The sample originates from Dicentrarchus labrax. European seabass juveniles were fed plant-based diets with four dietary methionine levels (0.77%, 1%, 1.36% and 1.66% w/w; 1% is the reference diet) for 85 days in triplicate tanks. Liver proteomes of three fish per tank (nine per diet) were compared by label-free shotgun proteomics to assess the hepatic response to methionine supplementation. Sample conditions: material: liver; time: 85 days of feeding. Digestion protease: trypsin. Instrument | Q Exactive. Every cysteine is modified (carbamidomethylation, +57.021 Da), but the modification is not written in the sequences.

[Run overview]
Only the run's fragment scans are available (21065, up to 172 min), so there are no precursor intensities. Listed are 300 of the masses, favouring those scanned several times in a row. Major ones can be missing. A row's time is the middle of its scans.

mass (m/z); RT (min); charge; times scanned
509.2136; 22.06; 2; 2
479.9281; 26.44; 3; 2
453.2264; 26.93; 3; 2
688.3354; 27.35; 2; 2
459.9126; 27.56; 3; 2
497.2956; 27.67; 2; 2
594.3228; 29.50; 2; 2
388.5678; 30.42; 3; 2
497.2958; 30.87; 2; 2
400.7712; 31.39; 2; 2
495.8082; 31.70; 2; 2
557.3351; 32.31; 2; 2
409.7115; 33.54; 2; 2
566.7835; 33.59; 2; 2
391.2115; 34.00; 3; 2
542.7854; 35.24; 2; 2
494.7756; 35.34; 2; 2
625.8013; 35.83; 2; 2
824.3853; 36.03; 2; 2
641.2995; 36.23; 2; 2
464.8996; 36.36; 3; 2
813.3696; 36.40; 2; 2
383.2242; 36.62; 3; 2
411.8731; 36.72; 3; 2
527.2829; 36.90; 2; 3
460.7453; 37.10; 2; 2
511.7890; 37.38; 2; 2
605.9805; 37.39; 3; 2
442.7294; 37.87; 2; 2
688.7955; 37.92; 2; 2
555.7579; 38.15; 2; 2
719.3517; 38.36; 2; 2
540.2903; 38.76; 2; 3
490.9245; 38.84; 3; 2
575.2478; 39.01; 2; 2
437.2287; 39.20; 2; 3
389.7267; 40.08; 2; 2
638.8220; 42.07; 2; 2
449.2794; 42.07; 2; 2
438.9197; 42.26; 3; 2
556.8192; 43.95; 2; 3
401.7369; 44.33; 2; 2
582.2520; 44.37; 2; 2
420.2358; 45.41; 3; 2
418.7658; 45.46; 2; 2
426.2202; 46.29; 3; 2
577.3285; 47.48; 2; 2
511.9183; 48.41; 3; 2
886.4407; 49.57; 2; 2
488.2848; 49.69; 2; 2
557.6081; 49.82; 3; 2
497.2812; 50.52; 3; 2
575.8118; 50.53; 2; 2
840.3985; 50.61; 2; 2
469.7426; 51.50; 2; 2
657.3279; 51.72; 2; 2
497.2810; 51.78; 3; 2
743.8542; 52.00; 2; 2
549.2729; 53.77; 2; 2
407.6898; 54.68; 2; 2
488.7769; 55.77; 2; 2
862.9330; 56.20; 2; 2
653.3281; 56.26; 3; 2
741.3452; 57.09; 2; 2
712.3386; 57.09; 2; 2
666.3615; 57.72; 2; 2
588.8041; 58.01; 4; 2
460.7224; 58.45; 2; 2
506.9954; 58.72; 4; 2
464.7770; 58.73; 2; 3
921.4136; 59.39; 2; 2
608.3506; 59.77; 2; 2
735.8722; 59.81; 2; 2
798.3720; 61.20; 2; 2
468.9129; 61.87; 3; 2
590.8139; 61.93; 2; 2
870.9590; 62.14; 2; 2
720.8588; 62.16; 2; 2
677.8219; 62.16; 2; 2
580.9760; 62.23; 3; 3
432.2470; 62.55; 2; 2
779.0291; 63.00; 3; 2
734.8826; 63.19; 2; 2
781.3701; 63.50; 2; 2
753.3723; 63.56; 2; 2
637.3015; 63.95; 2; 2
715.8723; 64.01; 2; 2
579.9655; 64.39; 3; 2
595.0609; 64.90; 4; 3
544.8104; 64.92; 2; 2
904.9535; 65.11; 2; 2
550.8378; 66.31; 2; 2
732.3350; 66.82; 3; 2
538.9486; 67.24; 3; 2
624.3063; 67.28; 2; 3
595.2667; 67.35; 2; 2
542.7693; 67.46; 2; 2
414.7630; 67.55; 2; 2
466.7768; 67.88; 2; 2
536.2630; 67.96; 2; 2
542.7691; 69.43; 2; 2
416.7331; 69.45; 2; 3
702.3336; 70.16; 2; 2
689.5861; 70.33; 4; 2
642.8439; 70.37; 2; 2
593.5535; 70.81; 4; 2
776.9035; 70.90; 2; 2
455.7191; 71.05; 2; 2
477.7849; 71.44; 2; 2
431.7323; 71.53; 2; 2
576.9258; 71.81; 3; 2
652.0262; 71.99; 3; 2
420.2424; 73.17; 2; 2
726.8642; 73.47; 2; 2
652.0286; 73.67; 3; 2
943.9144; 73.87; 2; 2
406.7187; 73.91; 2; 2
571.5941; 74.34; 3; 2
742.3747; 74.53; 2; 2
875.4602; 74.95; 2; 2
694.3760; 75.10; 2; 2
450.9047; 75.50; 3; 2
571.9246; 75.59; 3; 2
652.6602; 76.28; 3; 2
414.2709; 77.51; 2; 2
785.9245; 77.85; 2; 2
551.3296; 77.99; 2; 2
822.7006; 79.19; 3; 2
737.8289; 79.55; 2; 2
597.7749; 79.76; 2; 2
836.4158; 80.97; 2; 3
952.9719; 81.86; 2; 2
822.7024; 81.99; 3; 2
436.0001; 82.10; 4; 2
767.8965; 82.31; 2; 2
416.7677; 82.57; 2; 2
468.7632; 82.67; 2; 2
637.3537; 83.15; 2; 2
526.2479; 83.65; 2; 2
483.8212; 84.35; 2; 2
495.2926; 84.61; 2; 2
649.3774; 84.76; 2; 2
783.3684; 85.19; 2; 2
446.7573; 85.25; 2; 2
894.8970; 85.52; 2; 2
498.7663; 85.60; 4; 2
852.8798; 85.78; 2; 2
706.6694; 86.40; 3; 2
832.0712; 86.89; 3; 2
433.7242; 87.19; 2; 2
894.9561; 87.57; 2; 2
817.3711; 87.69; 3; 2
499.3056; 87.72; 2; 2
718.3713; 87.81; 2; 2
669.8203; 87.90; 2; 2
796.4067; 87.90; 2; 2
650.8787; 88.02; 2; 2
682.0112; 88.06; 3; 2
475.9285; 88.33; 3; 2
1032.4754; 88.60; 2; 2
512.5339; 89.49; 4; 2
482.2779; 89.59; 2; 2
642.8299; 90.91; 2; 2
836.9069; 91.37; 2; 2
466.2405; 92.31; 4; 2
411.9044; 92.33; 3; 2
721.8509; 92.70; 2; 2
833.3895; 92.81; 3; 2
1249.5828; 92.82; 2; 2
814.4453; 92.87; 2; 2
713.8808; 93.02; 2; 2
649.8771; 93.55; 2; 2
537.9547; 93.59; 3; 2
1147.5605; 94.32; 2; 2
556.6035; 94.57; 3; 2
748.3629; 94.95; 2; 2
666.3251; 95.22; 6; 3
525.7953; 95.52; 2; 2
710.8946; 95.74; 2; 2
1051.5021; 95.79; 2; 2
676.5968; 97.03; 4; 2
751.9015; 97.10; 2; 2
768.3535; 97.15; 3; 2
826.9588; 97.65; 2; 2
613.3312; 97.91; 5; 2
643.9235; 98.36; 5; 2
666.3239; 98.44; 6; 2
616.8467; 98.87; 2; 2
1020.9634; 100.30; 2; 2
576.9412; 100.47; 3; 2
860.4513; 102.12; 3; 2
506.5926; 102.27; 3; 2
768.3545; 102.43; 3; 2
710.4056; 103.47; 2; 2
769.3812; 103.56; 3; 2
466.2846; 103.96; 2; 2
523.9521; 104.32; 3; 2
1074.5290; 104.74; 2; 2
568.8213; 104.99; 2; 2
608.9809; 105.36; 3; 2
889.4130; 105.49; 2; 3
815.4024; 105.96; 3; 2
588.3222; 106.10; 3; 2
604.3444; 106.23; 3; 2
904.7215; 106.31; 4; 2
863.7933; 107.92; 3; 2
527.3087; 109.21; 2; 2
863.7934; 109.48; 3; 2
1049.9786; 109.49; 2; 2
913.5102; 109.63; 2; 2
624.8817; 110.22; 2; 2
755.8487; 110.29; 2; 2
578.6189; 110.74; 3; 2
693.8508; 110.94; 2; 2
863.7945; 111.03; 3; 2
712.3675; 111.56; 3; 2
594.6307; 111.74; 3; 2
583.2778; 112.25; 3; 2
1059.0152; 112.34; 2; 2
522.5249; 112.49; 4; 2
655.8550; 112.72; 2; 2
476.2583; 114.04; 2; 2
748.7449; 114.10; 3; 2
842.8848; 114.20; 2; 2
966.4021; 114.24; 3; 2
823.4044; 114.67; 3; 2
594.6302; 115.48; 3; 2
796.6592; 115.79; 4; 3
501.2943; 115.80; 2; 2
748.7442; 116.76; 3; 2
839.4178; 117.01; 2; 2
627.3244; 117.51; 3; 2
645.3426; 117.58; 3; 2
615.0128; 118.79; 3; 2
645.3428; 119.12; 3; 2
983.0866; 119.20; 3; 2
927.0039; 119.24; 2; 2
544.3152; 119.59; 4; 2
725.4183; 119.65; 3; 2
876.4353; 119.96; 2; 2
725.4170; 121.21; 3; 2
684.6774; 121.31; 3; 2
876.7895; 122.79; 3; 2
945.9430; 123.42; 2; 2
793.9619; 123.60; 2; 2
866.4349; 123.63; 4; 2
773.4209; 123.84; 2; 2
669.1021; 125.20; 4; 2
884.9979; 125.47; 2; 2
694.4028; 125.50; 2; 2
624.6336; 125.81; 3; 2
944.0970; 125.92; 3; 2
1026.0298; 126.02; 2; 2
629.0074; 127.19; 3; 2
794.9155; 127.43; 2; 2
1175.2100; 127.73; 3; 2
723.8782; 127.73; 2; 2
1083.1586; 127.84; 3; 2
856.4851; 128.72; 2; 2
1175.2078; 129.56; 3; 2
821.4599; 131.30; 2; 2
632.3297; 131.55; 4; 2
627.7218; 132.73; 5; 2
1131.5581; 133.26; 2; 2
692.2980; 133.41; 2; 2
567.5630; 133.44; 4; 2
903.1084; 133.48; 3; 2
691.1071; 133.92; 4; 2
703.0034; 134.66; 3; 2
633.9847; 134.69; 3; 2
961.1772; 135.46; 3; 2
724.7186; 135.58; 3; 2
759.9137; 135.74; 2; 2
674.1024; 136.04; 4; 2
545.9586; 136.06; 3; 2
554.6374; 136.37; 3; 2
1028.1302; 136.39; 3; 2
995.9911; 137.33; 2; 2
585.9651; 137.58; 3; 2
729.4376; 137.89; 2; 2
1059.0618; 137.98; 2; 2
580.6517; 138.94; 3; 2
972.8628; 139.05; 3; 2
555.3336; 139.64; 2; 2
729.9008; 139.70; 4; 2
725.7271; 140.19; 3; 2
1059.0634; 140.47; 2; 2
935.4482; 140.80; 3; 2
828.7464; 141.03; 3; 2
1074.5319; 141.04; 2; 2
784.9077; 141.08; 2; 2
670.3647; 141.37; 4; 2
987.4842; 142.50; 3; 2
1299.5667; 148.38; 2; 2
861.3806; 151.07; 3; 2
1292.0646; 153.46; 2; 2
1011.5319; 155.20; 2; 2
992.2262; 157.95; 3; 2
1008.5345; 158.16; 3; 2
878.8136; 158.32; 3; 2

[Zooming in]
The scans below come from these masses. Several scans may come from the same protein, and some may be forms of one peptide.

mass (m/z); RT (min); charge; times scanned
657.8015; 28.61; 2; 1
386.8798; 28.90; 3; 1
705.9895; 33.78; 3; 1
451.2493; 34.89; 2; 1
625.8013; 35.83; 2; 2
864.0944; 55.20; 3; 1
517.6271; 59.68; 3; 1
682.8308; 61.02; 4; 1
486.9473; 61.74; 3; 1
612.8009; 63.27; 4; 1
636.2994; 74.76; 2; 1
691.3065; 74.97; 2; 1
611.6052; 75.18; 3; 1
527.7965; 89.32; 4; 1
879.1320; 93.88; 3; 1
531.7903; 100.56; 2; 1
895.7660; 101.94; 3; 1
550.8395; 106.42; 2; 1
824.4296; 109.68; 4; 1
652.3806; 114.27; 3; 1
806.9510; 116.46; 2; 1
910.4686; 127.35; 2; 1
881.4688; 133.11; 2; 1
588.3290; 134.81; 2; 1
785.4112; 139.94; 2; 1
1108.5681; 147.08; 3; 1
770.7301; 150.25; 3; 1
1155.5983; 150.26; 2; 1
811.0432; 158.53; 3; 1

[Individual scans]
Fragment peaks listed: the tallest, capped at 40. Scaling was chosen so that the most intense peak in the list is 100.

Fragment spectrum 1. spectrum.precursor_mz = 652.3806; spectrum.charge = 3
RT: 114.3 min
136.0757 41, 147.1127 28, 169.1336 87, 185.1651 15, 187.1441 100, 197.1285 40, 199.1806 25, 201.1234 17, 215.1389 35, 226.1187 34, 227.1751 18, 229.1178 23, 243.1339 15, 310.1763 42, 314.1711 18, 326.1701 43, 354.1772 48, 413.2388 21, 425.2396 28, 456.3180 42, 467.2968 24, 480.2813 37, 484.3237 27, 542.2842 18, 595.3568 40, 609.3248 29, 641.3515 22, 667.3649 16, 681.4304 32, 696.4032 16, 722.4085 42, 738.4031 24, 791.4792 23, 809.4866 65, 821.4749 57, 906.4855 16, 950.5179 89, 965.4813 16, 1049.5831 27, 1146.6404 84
What each peak is:
y1	147.1127
y2	310.1763
y4	480.2813
y5	609.3248
y6	722.4085
y7	821.4749
y8	950.5179
y9	1049.5831
y10	1146.6404
b2	215.1389
b4	456.3180
b7	681.4304
b8	809.4866
b2-H2O	197.1285
b8-H2O	791.4792
a2	187.1441
internal VE-CO	201.1234
internal QP	226.1187
internal VE	229.1178
internal LE	243.1339
internal LEA	314.1711
internal PVE	326.1701
internal PGAQ	354.1772
internal VLEA	413.2388
internal PVEV	425.2396
internal PVEVLE	667.3649
imm(Y)	136.0757
Proposed sequence: TLKLPGAQPVEVLEAVYK
Certainty: 99%

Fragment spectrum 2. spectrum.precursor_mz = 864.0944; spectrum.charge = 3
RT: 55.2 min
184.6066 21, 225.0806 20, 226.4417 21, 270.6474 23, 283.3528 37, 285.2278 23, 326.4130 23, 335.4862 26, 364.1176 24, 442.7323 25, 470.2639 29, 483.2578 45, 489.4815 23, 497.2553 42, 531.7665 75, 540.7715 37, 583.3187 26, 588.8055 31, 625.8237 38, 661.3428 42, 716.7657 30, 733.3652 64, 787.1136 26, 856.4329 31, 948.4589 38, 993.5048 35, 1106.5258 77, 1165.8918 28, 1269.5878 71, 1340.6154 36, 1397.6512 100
What each peak is:
y6	733.3652
y8	948.4589
y10	1106.5258
y11	1269.5878
y12	1340.6154
y13	1397.6512
b9	993.5048
b9++	497.2553
b10++	540.7715
b12++	625.8237
b13++	661.3428
b10-H2O++	531.7665
b11-NH3++	588.8055
Proposed sequence: RILQACGGHSIGAYSASQGIECVR
Certainty: 90%

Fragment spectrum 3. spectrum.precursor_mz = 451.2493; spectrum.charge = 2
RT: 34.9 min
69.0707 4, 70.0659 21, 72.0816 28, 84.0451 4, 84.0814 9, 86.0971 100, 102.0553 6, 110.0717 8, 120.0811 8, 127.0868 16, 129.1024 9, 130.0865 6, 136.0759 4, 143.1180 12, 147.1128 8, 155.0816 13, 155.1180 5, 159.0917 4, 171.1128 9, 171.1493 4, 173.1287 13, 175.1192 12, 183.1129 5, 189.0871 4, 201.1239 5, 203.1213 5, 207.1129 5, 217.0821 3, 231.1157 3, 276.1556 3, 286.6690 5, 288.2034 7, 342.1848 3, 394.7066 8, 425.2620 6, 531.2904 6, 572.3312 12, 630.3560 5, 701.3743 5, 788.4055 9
What each peak is:
y1	175.1192
y2	288.2034
y3	425.2620
y4	572.3312
y4++	286.6690
y5	701.3743
y6	788.4055
y6++	394.7066
b2	201.1239
y5-H2O++	342.1848
b2-H2O	183.1129
a2	173.1287
internal SE-CO	189.0871
internal SE	217.0821
imm(E-H2O)	84.0451
imm(L/I)	86.0971
imm(E)	102.0553
imm(H)	110.0717
imm(F)	120.0811
Proposed sequence: ISEFHLR
Certainty: 95%

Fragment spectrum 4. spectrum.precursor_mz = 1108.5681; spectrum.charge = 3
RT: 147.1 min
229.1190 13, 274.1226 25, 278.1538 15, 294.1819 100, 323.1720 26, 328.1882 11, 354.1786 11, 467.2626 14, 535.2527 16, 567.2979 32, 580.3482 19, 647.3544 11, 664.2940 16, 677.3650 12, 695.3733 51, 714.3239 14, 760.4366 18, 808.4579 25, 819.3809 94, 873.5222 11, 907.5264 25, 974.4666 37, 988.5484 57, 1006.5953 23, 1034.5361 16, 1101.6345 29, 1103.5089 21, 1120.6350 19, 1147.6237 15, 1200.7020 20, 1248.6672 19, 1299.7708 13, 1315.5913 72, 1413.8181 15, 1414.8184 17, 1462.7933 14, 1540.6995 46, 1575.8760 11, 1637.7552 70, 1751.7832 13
What each peak is:
y2	278.1538
y8	974.4666
y9	1103.5089
y11	1315.5913
y13	1540.6995
y14	1637.7552
y14++	819.3809
y15	1751.7832
b2	274.1226
b5	567.2979
internal PPV	294.1819
internal PPQ	323.1720
internal DLV	328.1882
internal PGQA	354.1786
internal PGQAL	467.2626
internal PPQPD	535.2527
internal PGQALL	580.3482
internal PPQPDE	664.2940
Proposed sequence: LCPPVPGQALLDLVVNPPQPDEPSYTTFMK
Certainty: 90%

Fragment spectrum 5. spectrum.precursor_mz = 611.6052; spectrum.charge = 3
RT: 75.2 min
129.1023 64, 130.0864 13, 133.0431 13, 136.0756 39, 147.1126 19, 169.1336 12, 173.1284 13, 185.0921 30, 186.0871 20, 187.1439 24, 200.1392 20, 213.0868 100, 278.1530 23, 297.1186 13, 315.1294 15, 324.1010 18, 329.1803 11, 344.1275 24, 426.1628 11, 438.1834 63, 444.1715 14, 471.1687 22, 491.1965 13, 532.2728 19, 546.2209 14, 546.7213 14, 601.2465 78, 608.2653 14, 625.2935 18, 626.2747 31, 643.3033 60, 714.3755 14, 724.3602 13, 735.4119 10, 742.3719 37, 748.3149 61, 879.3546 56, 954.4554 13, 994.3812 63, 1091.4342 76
What each peak is:
y1	147.1126
y2	278.1530
y3	438.1834
y4	601.2465
y5	748.3149
y6	879.3546
y7	994.3812
y8	1091.4342
y8++	546.2209
b2	200.1392
b3	329.1803
b6	643.3033
b7	742.3719
b9	954.4554
y1-H2O	129.1023
y1-NH3	130.0864
b6-H2O	625.2935
b6-NH3	626.2747
b7-H2O	724.3602
b11-NH3++	608.2653
a7	714.3755
internal PD-CO	185.0921
internal GQ	186.0871
internal PD	213.0868
internal EGQ-H2O	297.1186
internal EGQ	315.1294
internal YC	324.1010
internal PDM	344.1275
internal EEGQ	444.1715
internal FYC	471.1687
internal PDMF	491.1965
imm(C(cam))	133.0431
imm(Y)	136.0756
y8++ M+1	546.7213
Proposed sequence: AKEEGQVPDMFYCMK
Certainty: 99%

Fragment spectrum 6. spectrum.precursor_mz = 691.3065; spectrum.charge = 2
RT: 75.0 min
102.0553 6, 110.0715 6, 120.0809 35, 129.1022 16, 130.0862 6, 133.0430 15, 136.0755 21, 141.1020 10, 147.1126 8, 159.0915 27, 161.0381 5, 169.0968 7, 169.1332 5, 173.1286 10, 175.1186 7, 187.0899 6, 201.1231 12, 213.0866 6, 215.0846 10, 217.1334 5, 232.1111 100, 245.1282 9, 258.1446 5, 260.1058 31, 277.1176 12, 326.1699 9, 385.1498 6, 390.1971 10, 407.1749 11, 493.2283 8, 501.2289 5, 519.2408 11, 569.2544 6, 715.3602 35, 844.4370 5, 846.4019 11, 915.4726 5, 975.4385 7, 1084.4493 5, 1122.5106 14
What each peak is:
y1	147.1126
y3	390.1971
y4	519.2408
y6	715.3602
y7	846.4019
y8	975.4385
y9	1122.5106
b2	260.1058
b3	407.1749
y1-H2O	129.1022
y1-NH3	130.0862
y2-H2O	258.1446
y4-H2O	501.2289
a1	133.0430
a2	232.1111
internal FE	277.1176
internal PVE	326.1699
internal PVENE	569.2544
imm(E)	102.0553
imm(F)	120.0809
Proposed sequence: CVFEMPVENEK
Certainty: 90%

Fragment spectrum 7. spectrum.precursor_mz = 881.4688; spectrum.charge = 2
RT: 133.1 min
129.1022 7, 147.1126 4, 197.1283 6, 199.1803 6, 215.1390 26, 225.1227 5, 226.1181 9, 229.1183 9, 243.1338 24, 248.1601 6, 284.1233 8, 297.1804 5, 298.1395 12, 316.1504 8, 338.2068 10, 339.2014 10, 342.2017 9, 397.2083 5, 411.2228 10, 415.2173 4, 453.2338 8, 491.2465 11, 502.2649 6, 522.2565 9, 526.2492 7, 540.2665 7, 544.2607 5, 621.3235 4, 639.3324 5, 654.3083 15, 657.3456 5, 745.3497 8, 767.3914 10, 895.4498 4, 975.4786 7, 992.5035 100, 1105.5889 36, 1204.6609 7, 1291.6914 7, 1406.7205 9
What each peak is:
y1	147.1126
y2	248.1601
y4	491.2465
y5	654.3083
y6	767.3914
y7	895.4498
y8	992.5035
y9	1105.5889
y10	1204.6609
y11	1291.6914
y12	1406.7205
b2	243.1338
b6	657.3456
y1-H2O	129.1022
y8-NH3	975.4786
b2-H2O	225.1227
b3-H2O	338.2068
b4-H2O	453.2338
b5-H2O	540.2665
b6-H2O	639.3324
a2	215.1390
internal PQ	226.1181
internal LD	229.1183
internal LDS-H2O	298.1395
internal LDS	316.1504
internal LPQ	339.2014
internal LLD	342.2017
internal LDSV	415.2173
internal PQLY	502.2649
internal PQLYNE	745.3497
Proposed sequence: ELLDSVLPQLYNETK
Certainty: 99%

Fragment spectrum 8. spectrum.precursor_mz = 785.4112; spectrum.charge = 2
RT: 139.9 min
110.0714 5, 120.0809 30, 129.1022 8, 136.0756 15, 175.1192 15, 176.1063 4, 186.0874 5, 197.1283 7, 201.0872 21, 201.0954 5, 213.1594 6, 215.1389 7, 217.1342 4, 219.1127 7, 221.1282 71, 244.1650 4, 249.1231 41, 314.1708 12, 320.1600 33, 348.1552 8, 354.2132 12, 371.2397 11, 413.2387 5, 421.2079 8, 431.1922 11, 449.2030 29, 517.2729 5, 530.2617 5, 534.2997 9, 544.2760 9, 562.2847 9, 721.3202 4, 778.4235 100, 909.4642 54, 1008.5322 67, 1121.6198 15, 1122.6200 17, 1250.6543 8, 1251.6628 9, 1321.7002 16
What each peak is:
y1	175.1192
y3	371.2397
y4	534.2997
y6	778.4235
y7	909.4642
y8	1008.5322
y9	1121.6198
y10	1250.6543
y11	1321.7002
b2	249.1231
b3	320.1600
b4	449.2030
b5	562.2847
y3-NH3	354.2132
y4-NH3	517.2729
b4-H2O	431.1922
b5-H2O	544.2760
a2	221.1282
a4	421.2079
internal PV	197.1283
internal AE	201.0872
internal IV	213.1594
internal FA	219.1127
internal AEI	314.1708
internal FAE	348.1552
internal AEIV	413.2387
imm(F)	120.0809
imm(Y)	136.0756
y9 M+1	1122.6200
y10 M+1	1251.6628
Proposed sequence: TFAEIVMPFYPVR
Certainty: 99%

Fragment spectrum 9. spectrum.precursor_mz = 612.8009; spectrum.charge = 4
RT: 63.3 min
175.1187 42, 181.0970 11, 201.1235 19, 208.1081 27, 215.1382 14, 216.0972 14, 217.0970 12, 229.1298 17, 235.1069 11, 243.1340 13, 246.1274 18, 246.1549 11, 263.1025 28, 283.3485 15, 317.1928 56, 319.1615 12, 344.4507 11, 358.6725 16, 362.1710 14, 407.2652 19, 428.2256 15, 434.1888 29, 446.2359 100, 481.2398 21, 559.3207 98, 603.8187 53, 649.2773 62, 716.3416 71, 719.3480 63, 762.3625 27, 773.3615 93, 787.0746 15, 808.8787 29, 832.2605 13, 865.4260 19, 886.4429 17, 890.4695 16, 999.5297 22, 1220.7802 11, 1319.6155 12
What each peak is:
y1	175.1187
y2	246.1549
y3	317.1928
y4	446.2359
y5	559.3207
y6	719.3480
b2	263.1025
b3	362.1710
b14++	808.8787
b15++	865.4260
y2-NH3	229.1298
y4-H2O	428.2256
a2	235.1069
internal IE-CO	215.1382
internal IE	243.1340
Proposed sequence: FDVEKEEPVRNSEGLCIEAAR
Certainty: 90%

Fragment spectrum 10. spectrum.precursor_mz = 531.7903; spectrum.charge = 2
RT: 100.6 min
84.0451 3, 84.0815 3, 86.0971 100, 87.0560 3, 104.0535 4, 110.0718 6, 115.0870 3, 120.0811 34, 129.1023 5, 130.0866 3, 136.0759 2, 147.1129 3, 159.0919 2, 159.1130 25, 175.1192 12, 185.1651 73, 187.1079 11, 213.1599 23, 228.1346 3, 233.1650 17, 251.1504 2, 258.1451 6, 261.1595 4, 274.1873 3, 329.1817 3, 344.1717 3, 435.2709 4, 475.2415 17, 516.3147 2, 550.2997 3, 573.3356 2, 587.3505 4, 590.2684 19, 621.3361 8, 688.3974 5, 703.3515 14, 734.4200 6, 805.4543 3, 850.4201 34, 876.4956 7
What each peak is:
y1	175.1192
y3	475.2415
y4	590.2684
y5	703.3515
y6	850.4201
b2	213.1599
y2-NH3	344.1717
a2	185.1651
internal IF-CO	233.1650
internal IF	261.1595
imm(L/I)	86.0971
imm(N)	87.0560
imm(F)	120.0811
imm(W)	159.0919
Proposed sequence: VIFIDNWR
Certainty: 99%
Looks chimeric with: SVAAIADFIR [z=2] - b2 187.1079, b3 258.1451, b4 329.1817, y3 435.2709, y4 550.2997, y5 621.3361, y6 734.4200, y7 805.4543, y8 876.4956

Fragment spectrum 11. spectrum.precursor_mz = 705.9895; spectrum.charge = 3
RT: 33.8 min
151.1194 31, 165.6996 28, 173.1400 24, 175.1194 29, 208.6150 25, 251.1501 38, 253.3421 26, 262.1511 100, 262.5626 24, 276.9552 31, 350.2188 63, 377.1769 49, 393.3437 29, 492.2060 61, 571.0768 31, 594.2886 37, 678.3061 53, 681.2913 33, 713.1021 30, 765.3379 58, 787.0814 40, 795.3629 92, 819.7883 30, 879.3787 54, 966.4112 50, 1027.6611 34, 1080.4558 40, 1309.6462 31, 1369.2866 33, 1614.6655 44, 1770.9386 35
What each peak is:
y1	175.1194
y2	262.1511
y3	377.1769
y4	492.2060
y6	678.3061
y7	765.3379
y8	879.3787
y9	966.4112
y10	1080.4558
b2	251.1501
b3	350.2188
b7	795.3629
Proposed sequence: IHVSDQDLQNSNSSVDDSR
Certainty: 99%

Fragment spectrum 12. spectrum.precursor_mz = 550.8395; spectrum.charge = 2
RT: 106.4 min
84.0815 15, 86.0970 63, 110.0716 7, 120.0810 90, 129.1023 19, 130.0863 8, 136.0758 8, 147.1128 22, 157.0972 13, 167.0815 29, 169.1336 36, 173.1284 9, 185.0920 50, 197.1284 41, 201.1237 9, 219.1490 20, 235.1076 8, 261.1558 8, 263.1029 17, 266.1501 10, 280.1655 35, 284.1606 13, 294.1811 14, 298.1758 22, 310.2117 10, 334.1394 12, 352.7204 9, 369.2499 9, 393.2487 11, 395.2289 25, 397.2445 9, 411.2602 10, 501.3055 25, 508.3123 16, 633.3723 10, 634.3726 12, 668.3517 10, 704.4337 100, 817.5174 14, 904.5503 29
What each peak is:
y1	147.1128
y2	294.1811
y3	395.2289
y4	508.3123
y6	704.4337
y6++	352.7204
y7	817.5174
y8	904.5503
y9++	501.3055
b2	197.1284
b3	284.1606
b4	397.2445
y1-H2O	129.1023
y1-NH3	130.0863
b3-H2O	266.1501
a2	169.1336
a4	369.2499
internal PS-CO	157.0972
internal PS-H2O	167.0815
internal SL-CO	173.1284
internal PS	185.0920
internal SL	201.1237
internal PSL-H2O	280.1655
internal PSL	298.1758
internal LPV	310.2117
internal PVIT	411.2602
imm(K-NH3)	84.0815
imm(L/I)	86.0970
imm(F)	120.0810
Proposed sequence: VPSLPVITFK
Certainty: 99%

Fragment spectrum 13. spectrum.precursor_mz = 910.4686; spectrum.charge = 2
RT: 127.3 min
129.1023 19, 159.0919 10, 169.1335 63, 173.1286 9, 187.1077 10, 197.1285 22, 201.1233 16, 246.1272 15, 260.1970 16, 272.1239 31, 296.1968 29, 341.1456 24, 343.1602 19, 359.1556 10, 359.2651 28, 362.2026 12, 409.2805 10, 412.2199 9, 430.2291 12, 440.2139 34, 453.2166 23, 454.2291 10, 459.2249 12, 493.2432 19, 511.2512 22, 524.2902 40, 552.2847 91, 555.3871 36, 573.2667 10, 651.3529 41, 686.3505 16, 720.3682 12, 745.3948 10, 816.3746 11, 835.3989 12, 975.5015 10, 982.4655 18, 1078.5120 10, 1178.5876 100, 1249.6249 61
What each peak is:
y3	362.2026
y4	493.2432
y6	720.3682
y7	835.3989
y8	982.4655
y10	1178.5876
y11	1249.6249
b2	201.1233
y1-H2O	129.1023
b5-H2O	454.2291
a2	173.1286
internal VDG	272.1239
internal DNI	343.1602
internal SVDG	359.1556
internal PVFD	459.2249
internal PVFDN	573.2667
internal PVFDNI	686.3505
Proposed sequence: ISVDGVAPVFDNIMSQK
Certainty: 99%

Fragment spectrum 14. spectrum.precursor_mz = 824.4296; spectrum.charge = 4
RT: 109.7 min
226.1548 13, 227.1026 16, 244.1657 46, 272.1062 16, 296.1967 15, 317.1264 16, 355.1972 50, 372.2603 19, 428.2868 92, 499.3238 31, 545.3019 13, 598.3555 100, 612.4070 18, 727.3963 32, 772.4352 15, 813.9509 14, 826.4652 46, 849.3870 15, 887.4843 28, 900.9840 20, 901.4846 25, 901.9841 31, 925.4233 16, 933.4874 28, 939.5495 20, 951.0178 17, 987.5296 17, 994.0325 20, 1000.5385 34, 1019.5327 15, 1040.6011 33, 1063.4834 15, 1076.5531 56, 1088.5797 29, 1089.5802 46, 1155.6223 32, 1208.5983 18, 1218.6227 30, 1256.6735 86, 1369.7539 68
What each peak is:
y2	244.1657
y3	372.2603
y5	598.3555
y6	727.3963
y7	826.4652
y8	939.5495
y9	1040.6011
y10	1155.6223
y11	1256.6735
y12	1369.7539
y15++	813.9509
y17++	900.9840
y19++	994.0325
b11	1019.5327
b12	1076.5531
y2-H2O	226.1548
y6-H2O++	355.1972
internal EP	227.1026
y17++ M+1	901.4846
y17++ M+2	901.9841
Proposed sequence: KVPAFGGFGSAGMTSVSSGSIITDTIVEPEKPK
Certainty: 90%

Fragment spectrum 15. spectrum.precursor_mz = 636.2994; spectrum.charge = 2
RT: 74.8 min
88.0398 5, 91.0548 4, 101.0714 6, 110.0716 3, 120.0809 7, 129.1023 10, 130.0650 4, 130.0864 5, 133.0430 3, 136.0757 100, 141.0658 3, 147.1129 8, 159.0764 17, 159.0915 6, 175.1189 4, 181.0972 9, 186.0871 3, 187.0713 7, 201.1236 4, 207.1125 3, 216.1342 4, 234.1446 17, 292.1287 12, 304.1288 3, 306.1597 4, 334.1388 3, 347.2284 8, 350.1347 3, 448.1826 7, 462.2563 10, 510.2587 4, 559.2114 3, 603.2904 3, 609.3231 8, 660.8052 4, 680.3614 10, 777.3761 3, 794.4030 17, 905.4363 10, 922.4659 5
What each peak is:
y1	147.1129
y2	234.1446
y3	347.2284
y4	462.2563
y5	609.3231
y6	680.3614
y7	794.4030
y8	922.4659
b2	187.0713
b3	350.1347
y1-H2O	129.1023
y1-NH3	130.0864
y2-H2O	216.1342
y7-NH3	777.3761
y8-NH3	905.4363
a1	88.0398
a2	159.0764
internal NA	186.0871
internal IS	201.1236
internal YQ	292.1287
internal AFD	334.1388
internal NAFD	448.1826
imm(Q)	101.0714
imm(F)	120.0809
imm(Y)	136.0757
Proposed sequence: DAYQNAFDISK
Certainty: 99%

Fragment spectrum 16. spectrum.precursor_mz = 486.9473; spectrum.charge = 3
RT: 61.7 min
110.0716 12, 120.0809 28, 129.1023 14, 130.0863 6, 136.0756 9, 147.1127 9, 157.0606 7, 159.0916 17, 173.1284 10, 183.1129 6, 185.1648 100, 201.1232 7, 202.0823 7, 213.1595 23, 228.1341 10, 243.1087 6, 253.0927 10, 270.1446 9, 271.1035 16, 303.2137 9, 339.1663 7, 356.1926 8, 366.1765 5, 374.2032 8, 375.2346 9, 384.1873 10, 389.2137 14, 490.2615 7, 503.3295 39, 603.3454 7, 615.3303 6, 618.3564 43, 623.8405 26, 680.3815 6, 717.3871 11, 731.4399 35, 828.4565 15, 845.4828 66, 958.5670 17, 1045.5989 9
What each peak is:
y1	147.1127
y2	303.2137
y4	503.3295
y5	618.3564
y6	731.4399
y7	845.4828
y8	958.5670
y9	1045.5989
y12++	623.8405
y13++	680.3815
b2	213.1595
y1-H2O	129.1023
y1-NH3	130.0863
y7-NH3	828.4565
y12-NH3++	615.3303
a2	185.1648
internal SL-CO	173.1284
internal SL-H2O	183.1129
internal SL	201.1232
internal GGS	202.0823
internal LN	228.1341
Proposed sequence: VLGGSSLNLDSIRK
Certainty: 99%

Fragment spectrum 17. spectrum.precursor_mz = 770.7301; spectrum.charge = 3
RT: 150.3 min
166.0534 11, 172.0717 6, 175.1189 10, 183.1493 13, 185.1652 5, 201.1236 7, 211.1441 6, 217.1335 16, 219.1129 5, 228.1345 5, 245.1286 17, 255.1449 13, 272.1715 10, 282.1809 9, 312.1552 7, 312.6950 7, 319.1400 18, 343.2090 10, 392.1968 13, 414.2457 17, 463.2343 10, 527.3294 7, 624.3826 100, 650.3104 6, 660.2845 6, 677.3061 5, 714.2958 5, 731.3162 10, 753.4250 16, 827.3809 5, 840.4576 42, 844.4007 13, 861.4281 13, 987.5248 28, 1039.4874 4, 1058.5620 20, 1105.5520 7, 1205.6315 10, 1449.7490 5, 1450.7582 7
What each peak is:
y1	175.1189
y2	272.1715
y3	343.2090
y4	414.2457
y5	527.3294
y6	624.3826
y6++	312.6950
y7	753.4250
y8	840.4576
y9	987.5248
y10	1058.5620
y11	1205.6315
y13	1449.7490
b2	172.0717
b3	319.1400
b6	677.3061
b8	861.4281
b10	1105.5520
y2-NH3	255.1449
b6-NH3	660.2845
b7-NH3	731.3162
b8-NH3	844.4007
internal LP-CO	183.1493
internal LP	211.1441
internal PF-CO	217.1335
internal FA	219.1129
internal NL	228.1345
internal PF	245.1286
internal ALP	282.1809
internal PFF	392.1968
internal PFFA	463.2343
y13 M+1	1450.7582
Proposed sequence: NGFMNLALPFFAFSEPIAAPR
Certainty: 99%

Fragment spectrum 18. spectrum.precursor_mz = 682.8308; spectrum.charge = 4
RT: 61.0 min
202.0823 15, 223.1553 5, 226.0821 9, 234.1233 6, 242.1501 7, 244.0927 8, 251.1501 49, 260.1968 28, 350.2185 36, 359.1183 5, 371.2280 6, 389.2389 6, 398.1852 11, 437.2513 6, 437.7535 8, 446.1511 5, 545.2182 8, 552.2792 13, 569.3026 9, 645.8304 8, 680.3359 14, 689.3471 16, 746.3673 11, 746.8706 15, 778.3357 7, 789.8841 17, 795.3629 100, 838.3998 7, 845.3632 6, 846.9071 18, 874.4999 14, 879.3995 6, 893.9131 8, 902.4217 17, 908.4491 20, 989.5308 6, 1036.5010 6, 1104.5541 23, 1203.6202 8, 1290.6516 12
Relative to scan 11, this peptide measures about 612.35 Da heavier. Recurring here: scan 11's b2, b3 and b7. Moved by the same mass: scan 11's y2 to 874.4999 (y7 here), y3 to 989.5308 (y8 here), y4 to 1104.5541 (y9 here), y6 to 1290.6516 (y11 here).
What each peak is:
y2	260.1968
y3	389.2389
y7	874.4999
y7++	437.7535
y8	989.5308
y9	1104.5541
y10	1203.6202
y11	1290.6516
y11++	645.8304
y12++	689.3471
y13++	746.3673
y14++	789.8841
y15++	846.9071
b2	251.1501
b3	350.2185
b4	437.2513
b5	552.2792
b6	680.3359
b7	795.3629
b7++	398.1852
b8	908.4491
b9	1036.5010
y3-H2O	371.2280
y15-NH3++	838.3998
y16-NH3++	902.4217
b7-NH3	778.3357
a2	223.1553
internal NS	202.0823
internal LQ	242.1501
internal DQ	244.0927
internal DQD	359.1183
internal SDQD	446.1511
y13++ M+1	746.8706
Proposed sequence: IHVSDQDLQNSNSSVDDSRLEELK
Certainty: 99%

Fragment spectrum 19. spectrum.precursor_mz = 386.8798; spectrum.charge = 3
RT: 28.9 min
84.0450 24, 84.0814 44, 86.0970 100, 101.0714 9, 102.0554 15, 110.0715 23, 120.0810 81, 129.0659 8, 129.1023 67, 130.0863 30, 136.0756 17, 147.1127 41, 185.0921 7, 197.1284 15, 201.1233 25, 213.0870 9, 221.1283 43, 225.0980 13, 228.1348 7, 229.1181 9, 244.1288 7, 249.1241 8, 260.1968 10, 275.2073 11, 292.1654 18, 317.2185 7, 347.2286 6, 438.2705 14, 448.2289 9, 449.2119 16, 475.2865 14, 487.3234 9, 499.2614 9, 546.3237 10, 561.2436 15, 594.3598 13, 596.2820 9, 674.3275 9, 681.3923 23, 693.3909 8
What each peak is:
y1	147.1127
y2	260.1968
y3	347.2286
y5	475.2865
y6	546.3237
y7	693.3909
y1-H2O	129.1023
y1-NH3	130.0863
y4-NH3++	201.1233
b4-H2O	448.2289
b4-NH3	449.2119
b5-NH3	596.2820
a1	101.0714
internal AG	129.0659
internal SH	225.0980
imm(Q-NH3)	84.0450
imm(K-NH3)	84.0814
imm(L/I)	86.0970
imm(H)	110.0715
imm(F)	120.0810
Proposed sequence: QLSHFAGASIK
Certainty: 99%

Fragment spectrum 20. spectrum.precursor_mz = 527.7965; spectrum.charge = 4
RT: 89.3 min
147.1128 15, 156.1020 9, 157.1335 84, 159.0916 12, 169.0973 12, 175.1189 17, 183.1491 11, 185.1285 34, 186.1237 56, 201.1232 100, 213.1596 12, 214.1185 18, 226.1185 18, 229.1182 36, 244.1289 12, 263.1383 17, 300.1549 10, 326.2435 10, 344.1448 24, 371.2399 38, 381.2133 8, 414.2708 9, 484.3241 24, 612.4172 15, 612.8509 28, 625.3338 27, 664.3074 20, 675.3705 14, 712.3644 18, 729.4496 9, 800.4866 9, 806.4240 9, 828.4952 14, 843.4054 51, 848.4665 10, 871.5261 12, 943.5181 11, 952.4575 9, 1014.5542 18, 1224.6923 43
What each peak is:
y1	175.1189
y3	371.2399
y3++	186.1237
y4	484.3241
y5	612.4172
y7	828.4952
y8	943.5181
y9	1014.5542
y11	1224.6923
y11++	612.8509
y15++	848.4665
b2	185.1285
b3	300.1549
a2	157.1335
internal LD-CO	201.1232
internal LD	229.1182
internal DK	244.1289
internal DID	344.1448
Proposed sequence: ALDIDLDKPLADSEKLPVR
Certainty: 99%

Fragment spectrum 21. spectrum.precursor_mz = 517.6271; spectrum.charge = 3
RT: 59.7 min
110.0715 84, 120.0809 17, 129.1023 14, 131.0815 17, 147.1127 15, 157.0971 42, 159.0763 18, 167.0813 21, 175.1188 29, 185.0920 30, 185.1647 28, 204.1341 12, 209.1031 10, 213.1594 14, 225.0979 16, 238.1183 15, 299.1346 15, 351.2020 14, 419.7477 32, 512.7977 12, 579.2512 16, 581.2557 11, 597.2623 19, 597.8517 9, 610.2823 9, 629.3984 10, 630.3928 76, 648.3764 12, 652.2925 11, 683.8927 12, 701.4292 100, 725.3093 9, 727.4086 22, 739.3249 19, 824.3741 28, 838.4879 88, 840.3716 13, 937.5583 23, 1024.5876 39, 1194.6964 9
What each peak is:
y1	175.1188
y6	630.3928
y7	701.4292
y8	838.4879
y8++	419.7477
y9	937.5583
y10	1024.5876
y10++	512.7977
y12	1194.6964
y12++	597.8517
y13++	648.3764
y14++	683.8927
y15++	727.4086
b2	185.0920
b2-H2O	167.0813
b3-H2O	238.1183
a2	157.0971
internal SA-CO	131.0815
internal SA	159.0763
internal HA	209.1031
imm(H)	110.0715
Proposed sequence: PSATGLSVHAGTLLAR
Certainty: 99%

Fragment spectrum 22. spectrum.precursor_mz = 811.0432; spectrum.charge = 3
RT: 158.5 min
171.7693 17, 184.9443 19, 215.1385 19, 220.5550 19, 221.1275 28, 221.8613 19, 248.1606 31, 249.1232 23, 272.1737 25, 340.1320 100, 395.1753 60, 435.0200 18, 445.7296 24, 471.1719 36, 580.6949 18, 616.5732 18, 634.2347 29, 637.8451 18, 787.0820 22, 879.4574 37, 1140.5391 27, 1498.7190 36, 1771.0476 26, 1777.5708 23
What each peak is:
y2	272.1737
y7++	395.1753
b2	215.1385
Proposed sequence: TLDHSEGMSVALSSVQEDADSPR
Certainty: 60%
Other possibilities: another sequence or form, 40%

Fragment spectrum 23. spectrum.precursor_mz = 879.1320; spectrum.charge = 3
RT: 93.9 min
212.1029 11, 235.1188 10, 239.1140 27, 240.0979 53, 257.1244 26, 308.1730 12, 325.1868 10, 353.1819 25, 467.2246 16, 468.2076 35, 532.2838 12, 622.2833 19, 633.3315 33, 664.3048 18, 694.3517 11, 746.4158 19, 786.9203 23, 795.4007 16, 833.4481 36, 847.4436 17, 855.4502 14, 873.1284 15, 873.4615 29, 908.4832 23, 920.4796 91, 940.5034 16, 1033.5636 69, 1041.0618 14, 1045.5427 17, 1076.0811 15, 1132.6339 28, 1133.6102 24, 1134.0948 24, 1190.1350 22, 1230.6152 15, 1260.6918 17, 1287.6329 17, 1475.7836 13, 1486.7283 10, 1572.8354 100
What each peak is:
y4	532.2838
y5	633.3315
y6	746.4158
y7	833.4481
y8	920.4796
y9	1033.5636
y10	1132.6339
y11	1260.6918
y14	1475.7836
y15	1572.8354
y15++	786.9203
y16++	855.4502
y18++	940.5034
y21++	1076.0811
y23++	1190.1350
b2	257.1244
b2-H2O	239.1140
b2-NH3	240.0979
b3-NH3	353.1819
b4-H2O	467.2246
b4-NH3	468.2076
b8-H2O	795.4007
b9-H2O	908.4832
b10-H2O	1045.5427
b13-NH3	1287.6329
b15-NH3	1486.7283
precursor-H2O+++	873.1284
precursor-NH3+++	873.4615
internal HP	235.1188
internal GIH	308.1730
Proposed sequence: QQLDATVGIHPGSAQVLSSLTQTQR
Certainty: 99%

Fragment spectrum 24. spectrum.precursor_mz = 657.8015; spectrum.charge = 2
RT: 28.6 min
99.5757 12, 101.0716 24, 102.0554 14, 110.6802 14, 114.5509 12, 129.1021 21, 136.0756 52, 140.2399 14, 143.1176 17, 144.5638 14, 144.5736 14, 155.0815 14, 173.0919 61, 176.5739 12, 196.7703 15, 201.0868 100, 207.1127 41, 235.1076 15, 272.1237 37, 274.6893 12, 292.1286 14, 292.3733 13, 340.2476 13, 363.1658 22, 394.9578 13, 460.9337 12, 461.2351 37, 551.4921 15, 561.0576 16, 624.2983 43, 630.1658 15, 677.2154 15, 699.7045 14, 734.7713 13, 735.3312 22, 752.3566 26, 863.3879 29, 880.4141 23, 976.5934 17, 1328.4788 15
What each peak is:
y5	461.2351
y6	624.2983
y7	752.3566
y8	880.4141
b2	201.0868
b3	272.1237
y1-H2O	129.1021
y7-NH3	735.3312
y8-NH3	863.3879
a2	173.0919
internal AY-CO	207.1127
internal AY	235.1076
internal YQ	292.1286
internal AYQ	363.1658
imm(Q)	101.0716
imm(E)	102.0554
imm(Y)	136.0756
Proposed sequence: AEAYQQYGDAAK
Certainty: 99%

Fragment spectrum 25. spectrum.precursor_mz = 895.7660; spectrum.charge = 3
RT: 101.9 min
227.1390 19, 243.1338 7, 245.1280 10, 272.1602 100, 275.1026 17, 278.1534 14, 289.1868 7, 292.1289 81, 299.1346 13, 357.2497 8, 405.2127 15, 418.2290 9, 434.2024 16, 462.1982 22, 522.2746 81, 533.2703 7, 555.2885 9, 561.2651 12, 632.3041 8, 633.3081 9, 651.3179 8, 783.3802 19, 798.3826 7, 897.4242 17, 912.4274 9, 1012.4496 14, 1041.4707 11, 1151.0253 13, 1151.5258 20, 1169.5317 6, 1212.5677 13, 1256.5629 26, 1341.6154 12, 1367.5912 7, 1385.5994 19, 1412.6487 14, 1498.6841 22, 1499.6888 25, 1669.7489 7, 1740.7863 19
What each peak is:
y3	289.1868
y4	418.2290
y5	555.2885
y7	783.3802
y8	897.4242
y9	1012.4496
y11	1212.5677
y12	1341.6154
y13	1412.6487
y15	1669.7489
y16	1740.7863
y21++	1151.0253
b3	272.1602
internal PSN	299.1346
internal PSNY	462.1982
internal PSNYV	561.2651
internal PSNYVA	632.3041
y21++ M+1	1151.5258
Proposed sequence: TGLIPSNYVAEQAESIDNPMHEAAK
Certainty: 99%
Looks chimeric with: YQLESQENFEPFMK [z=2] - y2 278.1534, b2 292.1289, b3 405.2127, y4 522.2746, y5 651.3179, y6 798.3826, y7 912.4274, y8 1041.4707, y9 1169.5317, y10 1256.5629, y11 1385.5994, y12 1498.6841

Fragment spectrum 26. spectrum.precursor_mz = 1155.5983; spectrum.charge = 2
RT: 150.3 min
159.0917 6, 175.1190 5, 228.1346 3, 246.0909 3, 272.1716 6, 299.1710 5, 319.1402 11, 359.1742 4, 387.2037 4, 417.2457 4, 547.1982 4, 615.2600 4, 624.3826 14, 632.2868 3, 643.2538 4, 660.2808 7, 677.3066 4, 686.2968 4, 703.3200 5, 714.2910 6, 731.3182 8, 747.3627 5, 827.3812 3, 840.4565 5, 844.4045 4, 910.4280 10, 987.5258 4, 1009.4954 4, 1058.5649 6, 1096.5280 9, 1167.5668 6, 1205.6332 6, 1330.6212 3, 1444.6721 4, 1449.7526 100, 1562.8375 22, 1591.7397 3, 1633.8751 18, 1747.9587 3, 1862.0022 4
Same neutral mass as scan 17, in a different charge state and at about the same time. Recurring here: that scan's y1, y2, y6, y8, y9, y10, y11 and y13.
What each peak is:
y1	175.1190
y2	272.1716
y6	624.3826
y8	840.4565
y9	987.5258
y10	1058.5649
y11	1205.6332
y13	1449.7526
y14	1562.8375
y15	1633.8751
b3	319.1402
b6	677.3066
b5-NH3	547.1982
b6-NH3	660.2808
b7-NH3	731.3182
b8-NH3	844.4045
internal NL	228.1346
internal MN	246.0909
internal NLA	299.1710
internal MNL	359.1742
Proposed sequence: NGFMNLALPFFAFSEPIAAPR
Certainty: 90%

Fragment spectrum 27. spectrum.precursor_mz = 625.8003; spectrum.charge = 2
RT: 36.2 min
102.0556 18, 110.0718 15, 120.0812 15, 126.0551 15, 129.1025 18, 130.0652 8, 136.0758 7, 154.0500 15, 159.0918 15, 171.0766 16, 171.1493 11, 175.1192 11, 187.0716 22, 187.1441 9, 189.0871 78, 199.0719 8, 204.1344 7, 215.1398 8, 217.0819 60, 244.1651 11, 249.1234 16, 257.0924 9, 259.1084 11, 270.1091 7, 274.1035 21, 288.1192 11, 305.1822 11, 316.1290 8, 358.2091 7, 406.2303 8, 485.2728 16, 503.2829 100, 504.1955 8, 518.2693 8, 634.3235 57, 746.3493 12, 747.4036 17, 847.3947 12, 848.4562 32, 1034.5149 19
What each peak is:
y2	204.1344
y3	305.1822
y4	406.2303
y5	503.2829
y6	634.3235
y7	747.4036
y8	848.4562
y10	1034.5149
b2	217.0819
b3	274.1035
b5	504.1955
y1-H2O	129.1025
y5-H2O	485.2728
b2-H2O	199.0719
a2	189.0871
internal EG	187.0716
internal TI-CO	187.1441
internal TI	215.1398
internal GET-H2O	270.1091
internal GET	288.1192
imm(E)	102.0556
Proposed sequence: SEGETIMPTTGK
Certainty: 99%

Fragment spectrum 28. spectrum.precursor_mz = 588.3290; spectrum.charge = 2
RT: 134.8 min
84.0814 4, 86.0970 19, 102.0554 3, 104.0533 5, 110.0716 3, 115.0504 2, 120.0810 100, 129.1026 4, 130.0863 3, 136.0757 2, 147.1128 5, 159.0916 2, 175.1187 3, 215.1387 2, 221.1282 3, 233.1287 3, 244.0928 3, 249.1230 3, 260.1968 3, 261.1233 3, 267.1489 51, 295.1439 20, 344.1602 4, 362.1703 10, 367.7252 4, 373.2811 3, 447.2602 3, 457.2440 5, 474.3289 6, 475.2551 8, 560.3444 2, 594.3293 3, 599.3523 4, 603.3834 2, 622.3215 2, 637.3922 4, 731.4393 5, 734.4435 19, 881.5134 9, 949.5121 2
What each peak is:
y1	147.1128
y2	260.1968
y3	373.2811
y4	474.3289
y5	637.3922
y6	734.4435
y6++	367.7252
y7	881.5134
b2	295.1439
y1-H2O	129.1026
y1-NH3	130.0863
a2	267.1489
internal TL	215.1387
internal PY-CO	233.1287
internal PY	261.1233
internal PYT-H2O	344.1602
internal PYT	362.1703
internal PYTL	475.2551
imm(K-NH3)	84.0814
imm(L/I)	86.0970
imm(F)	120.0810
imm(Y)	136.0757
Proposed sequence: FFFPYTLIK
Certainty: 99%

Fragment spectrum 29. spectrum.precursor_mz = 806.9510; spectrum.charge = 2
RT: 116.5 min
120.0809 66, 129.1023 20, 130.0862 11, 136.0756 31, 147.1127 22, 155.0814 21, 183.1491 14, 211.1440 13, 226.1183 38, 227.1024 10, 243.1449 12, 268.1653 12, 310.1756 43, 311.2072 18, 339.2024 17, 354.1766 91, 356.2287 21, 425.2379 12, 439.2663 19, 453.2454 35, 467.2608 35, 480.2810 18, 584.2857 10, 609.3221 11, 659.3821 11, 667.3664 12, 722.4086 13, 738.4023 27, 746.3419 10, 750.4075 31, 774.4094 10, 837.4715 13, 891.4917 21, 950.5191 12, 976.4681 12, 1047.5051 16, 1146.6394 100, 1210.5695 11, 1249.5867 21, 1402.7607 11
Relative to scan 1, this peptide measures about 342.23 Da lighter. Shared peaks include scan 1's y1, y2, y4, y5, y6, y8 and y10. Moved by the same mass: that scan's b7 to 339.2024 (b4 here), b8 to 467.2608 (b5 here).
What each peak is:
y1	147.1127
y2	310.1756
y4	480.2810
y5	609.3221
y6	722.4086
y8	950.5191
y10	1146.6394
y13	1402.7607
y14++	750.4075
b2	211.1440
b3	268.1653
b4	339.2024
b5	467.2608
b9	891.4917
y1-H2O	129.1023
y1-NH3	130.0862
b8-H2O	774.4094
a2	183.1491
a4	311.2072
a5	439.2663
internal PG	155.0814
internal QP	226.1183
internal PGAQ	354.1766
internal PVEV	425.2379
internal PVEVLE	667.3664
imm(Y)	136.0756
Proposed sequence: LPGAQPVEVLEAVYK
Certainty: 99%

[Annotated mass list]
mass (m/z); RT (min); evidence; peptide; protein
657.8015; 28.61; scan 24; AEAYQQYGDAAK; Flotillin (A0A8P4KI06)
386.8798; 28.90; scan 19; QLSHFAGASIK; igf2bp3
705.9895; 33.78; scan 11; IHVSDQDLQNSNSSVDDSR; E1 ubiquitin-activating enzyme (A0A8C4HKC1)
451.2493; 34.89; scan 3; ISEFHLR; si:ch211-217a12.1
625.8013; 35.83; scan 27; SEGETIMPTTGK; arcn1b
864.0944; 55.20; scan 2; RILQACGGHSIGAYSASQGIECVR; si:ch211-217a12.1
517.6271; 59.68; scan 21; PSATGLSVHAGTLLAR; Thioredoxin reductase 1, cytoplasmic (A0A8P4K6V0)
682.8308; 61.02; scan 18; IHVSDQDLQNSNSSVDDSRLEELK; E1 ubiquitin-activating enzyme (A0A8C4HKC1)
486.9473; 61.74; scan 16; VLGGSSLNLDSIRK; Thioredoxin reductase 1, cytoplasmic (A0A8P4K6V0)
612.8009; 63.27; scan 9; FDVEKEEPVRNSEGLCIEAAR; long-chain-fatty-acid--CoA ligase (A0A8C4EJM4)
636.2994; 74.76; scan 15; DAYQNAFDISK; 14-3-3 domain-containing protein (A0A8P4G6V3)
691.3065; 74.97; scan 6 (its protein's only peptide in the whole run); CVFEMPVENEK; VAPB (rests on one peptide)
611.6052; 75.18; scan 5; AKEEGQVPDMFYCMK; si:ch211-217a12.1
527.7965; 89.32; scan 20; ALDIDLDKPLADSEKLPVR; ap3d1
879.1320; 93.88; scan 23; QQLDATVGIHPGSAQVLSSLTQTQR; Thioredoxin reductase 1, cytoplasmic (A0A8P4K6V0)
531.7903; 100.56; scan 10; VIFIDNWR; tmlhe
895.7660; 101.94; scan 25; TGLIPSNYVAEQAESIDNPMHEAAK; ostf1
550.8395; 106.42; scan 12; VPSLPVITFK; ctsd
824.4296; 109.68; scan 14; KVPAFGGFGSAGMTSVSSGSIITDTIVEPEKPK; arcn1b
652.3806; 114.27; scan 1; TLKLPGAQPVEVLEAVYK; E1 ubiquitin-activating enzyme (A0A8C4HKC1)
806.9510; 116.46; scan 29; LPGAQPVEVLEAVYK; E1 ubiquitin-activating enzyme (A0A8C4HKC1)
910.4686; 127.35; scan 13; ISVDGVAPVFDNIMSQK; ctsd
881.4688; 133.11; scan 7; ELLDSVLPQLYNETK; cand1
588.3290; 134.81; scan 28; FFFPYTLIK; long-chain-fatty-acid--CoA ligase (A0A8C4EJM4)
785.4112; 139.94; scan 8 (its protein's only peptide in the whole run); TFAEIVMPFYPVR; ndufc2 (rests on one peptide)
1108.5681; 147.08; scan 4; LCPPVPGQALLDLVVNPPQPDEPSYTTFMK; si:ch211-217a12.1
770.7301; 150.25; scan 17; NGFMNLALPFFAFSEPIAAPR; E1 ubiquitin-activating enzyme (A0A8C4HKC1)
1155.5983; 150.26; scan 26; NGFMNLALPFFAFSEPIAAPR; E1 ubiquitin-activating enzyme (A0A8C4HKC1)
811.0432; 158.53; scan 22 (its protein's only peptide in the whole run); TLDHSEGMSVALSSVQEDADSPR (uncertain); Ankyrin-2 (A0A8C4ISZ9), if the peptide is right (rests on one peptide)

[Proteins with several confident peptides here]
- Scans 1, 11, 17, 18, 26 and 29: 5 peptides of E1 ubiquitin-activating enzyme (A0A8C4HKC1). These scans cover residues 702-719, 833-856 and 949-969 of its 1083 residues.
- Scans 2, 3, 4 and 5: 4 peptides of Alanine aminotransferase 1 (si:ch211-217a12.1, A0A8C4NQU9). These scans cover residues 163-186, 401-430, 481-495 and 537-543 of its 549 residues.
- Scans 9 and 28: 2 peptides of long-chain-fatty-acid--CoA ligase (zgc:101540, A0A8C4EJM4). These scans cover residues 400-429 of its 630 residues.
- Scans 12 and 13: 2 peptides of Cathepsin D (ctsd, A0A8C4I4Q0). These scans cover residues 195-211 and 321-330 of its 399 residues.
- Scans 14 and 27: 2 peptides of Coatomer subunit delta (arcn1b, A0A8C4DWD4). These scans cover residues 202-234 and 267-278 of its 533 residues.
- Scans 16, 21 and 23: 3 peptides of Thioredoxin reductase 1, cytoplasmic (LOC127358961, A0A8P4K6V0). These scans cover residues 64-77, 364-379 and 487-511 of its 522 residues.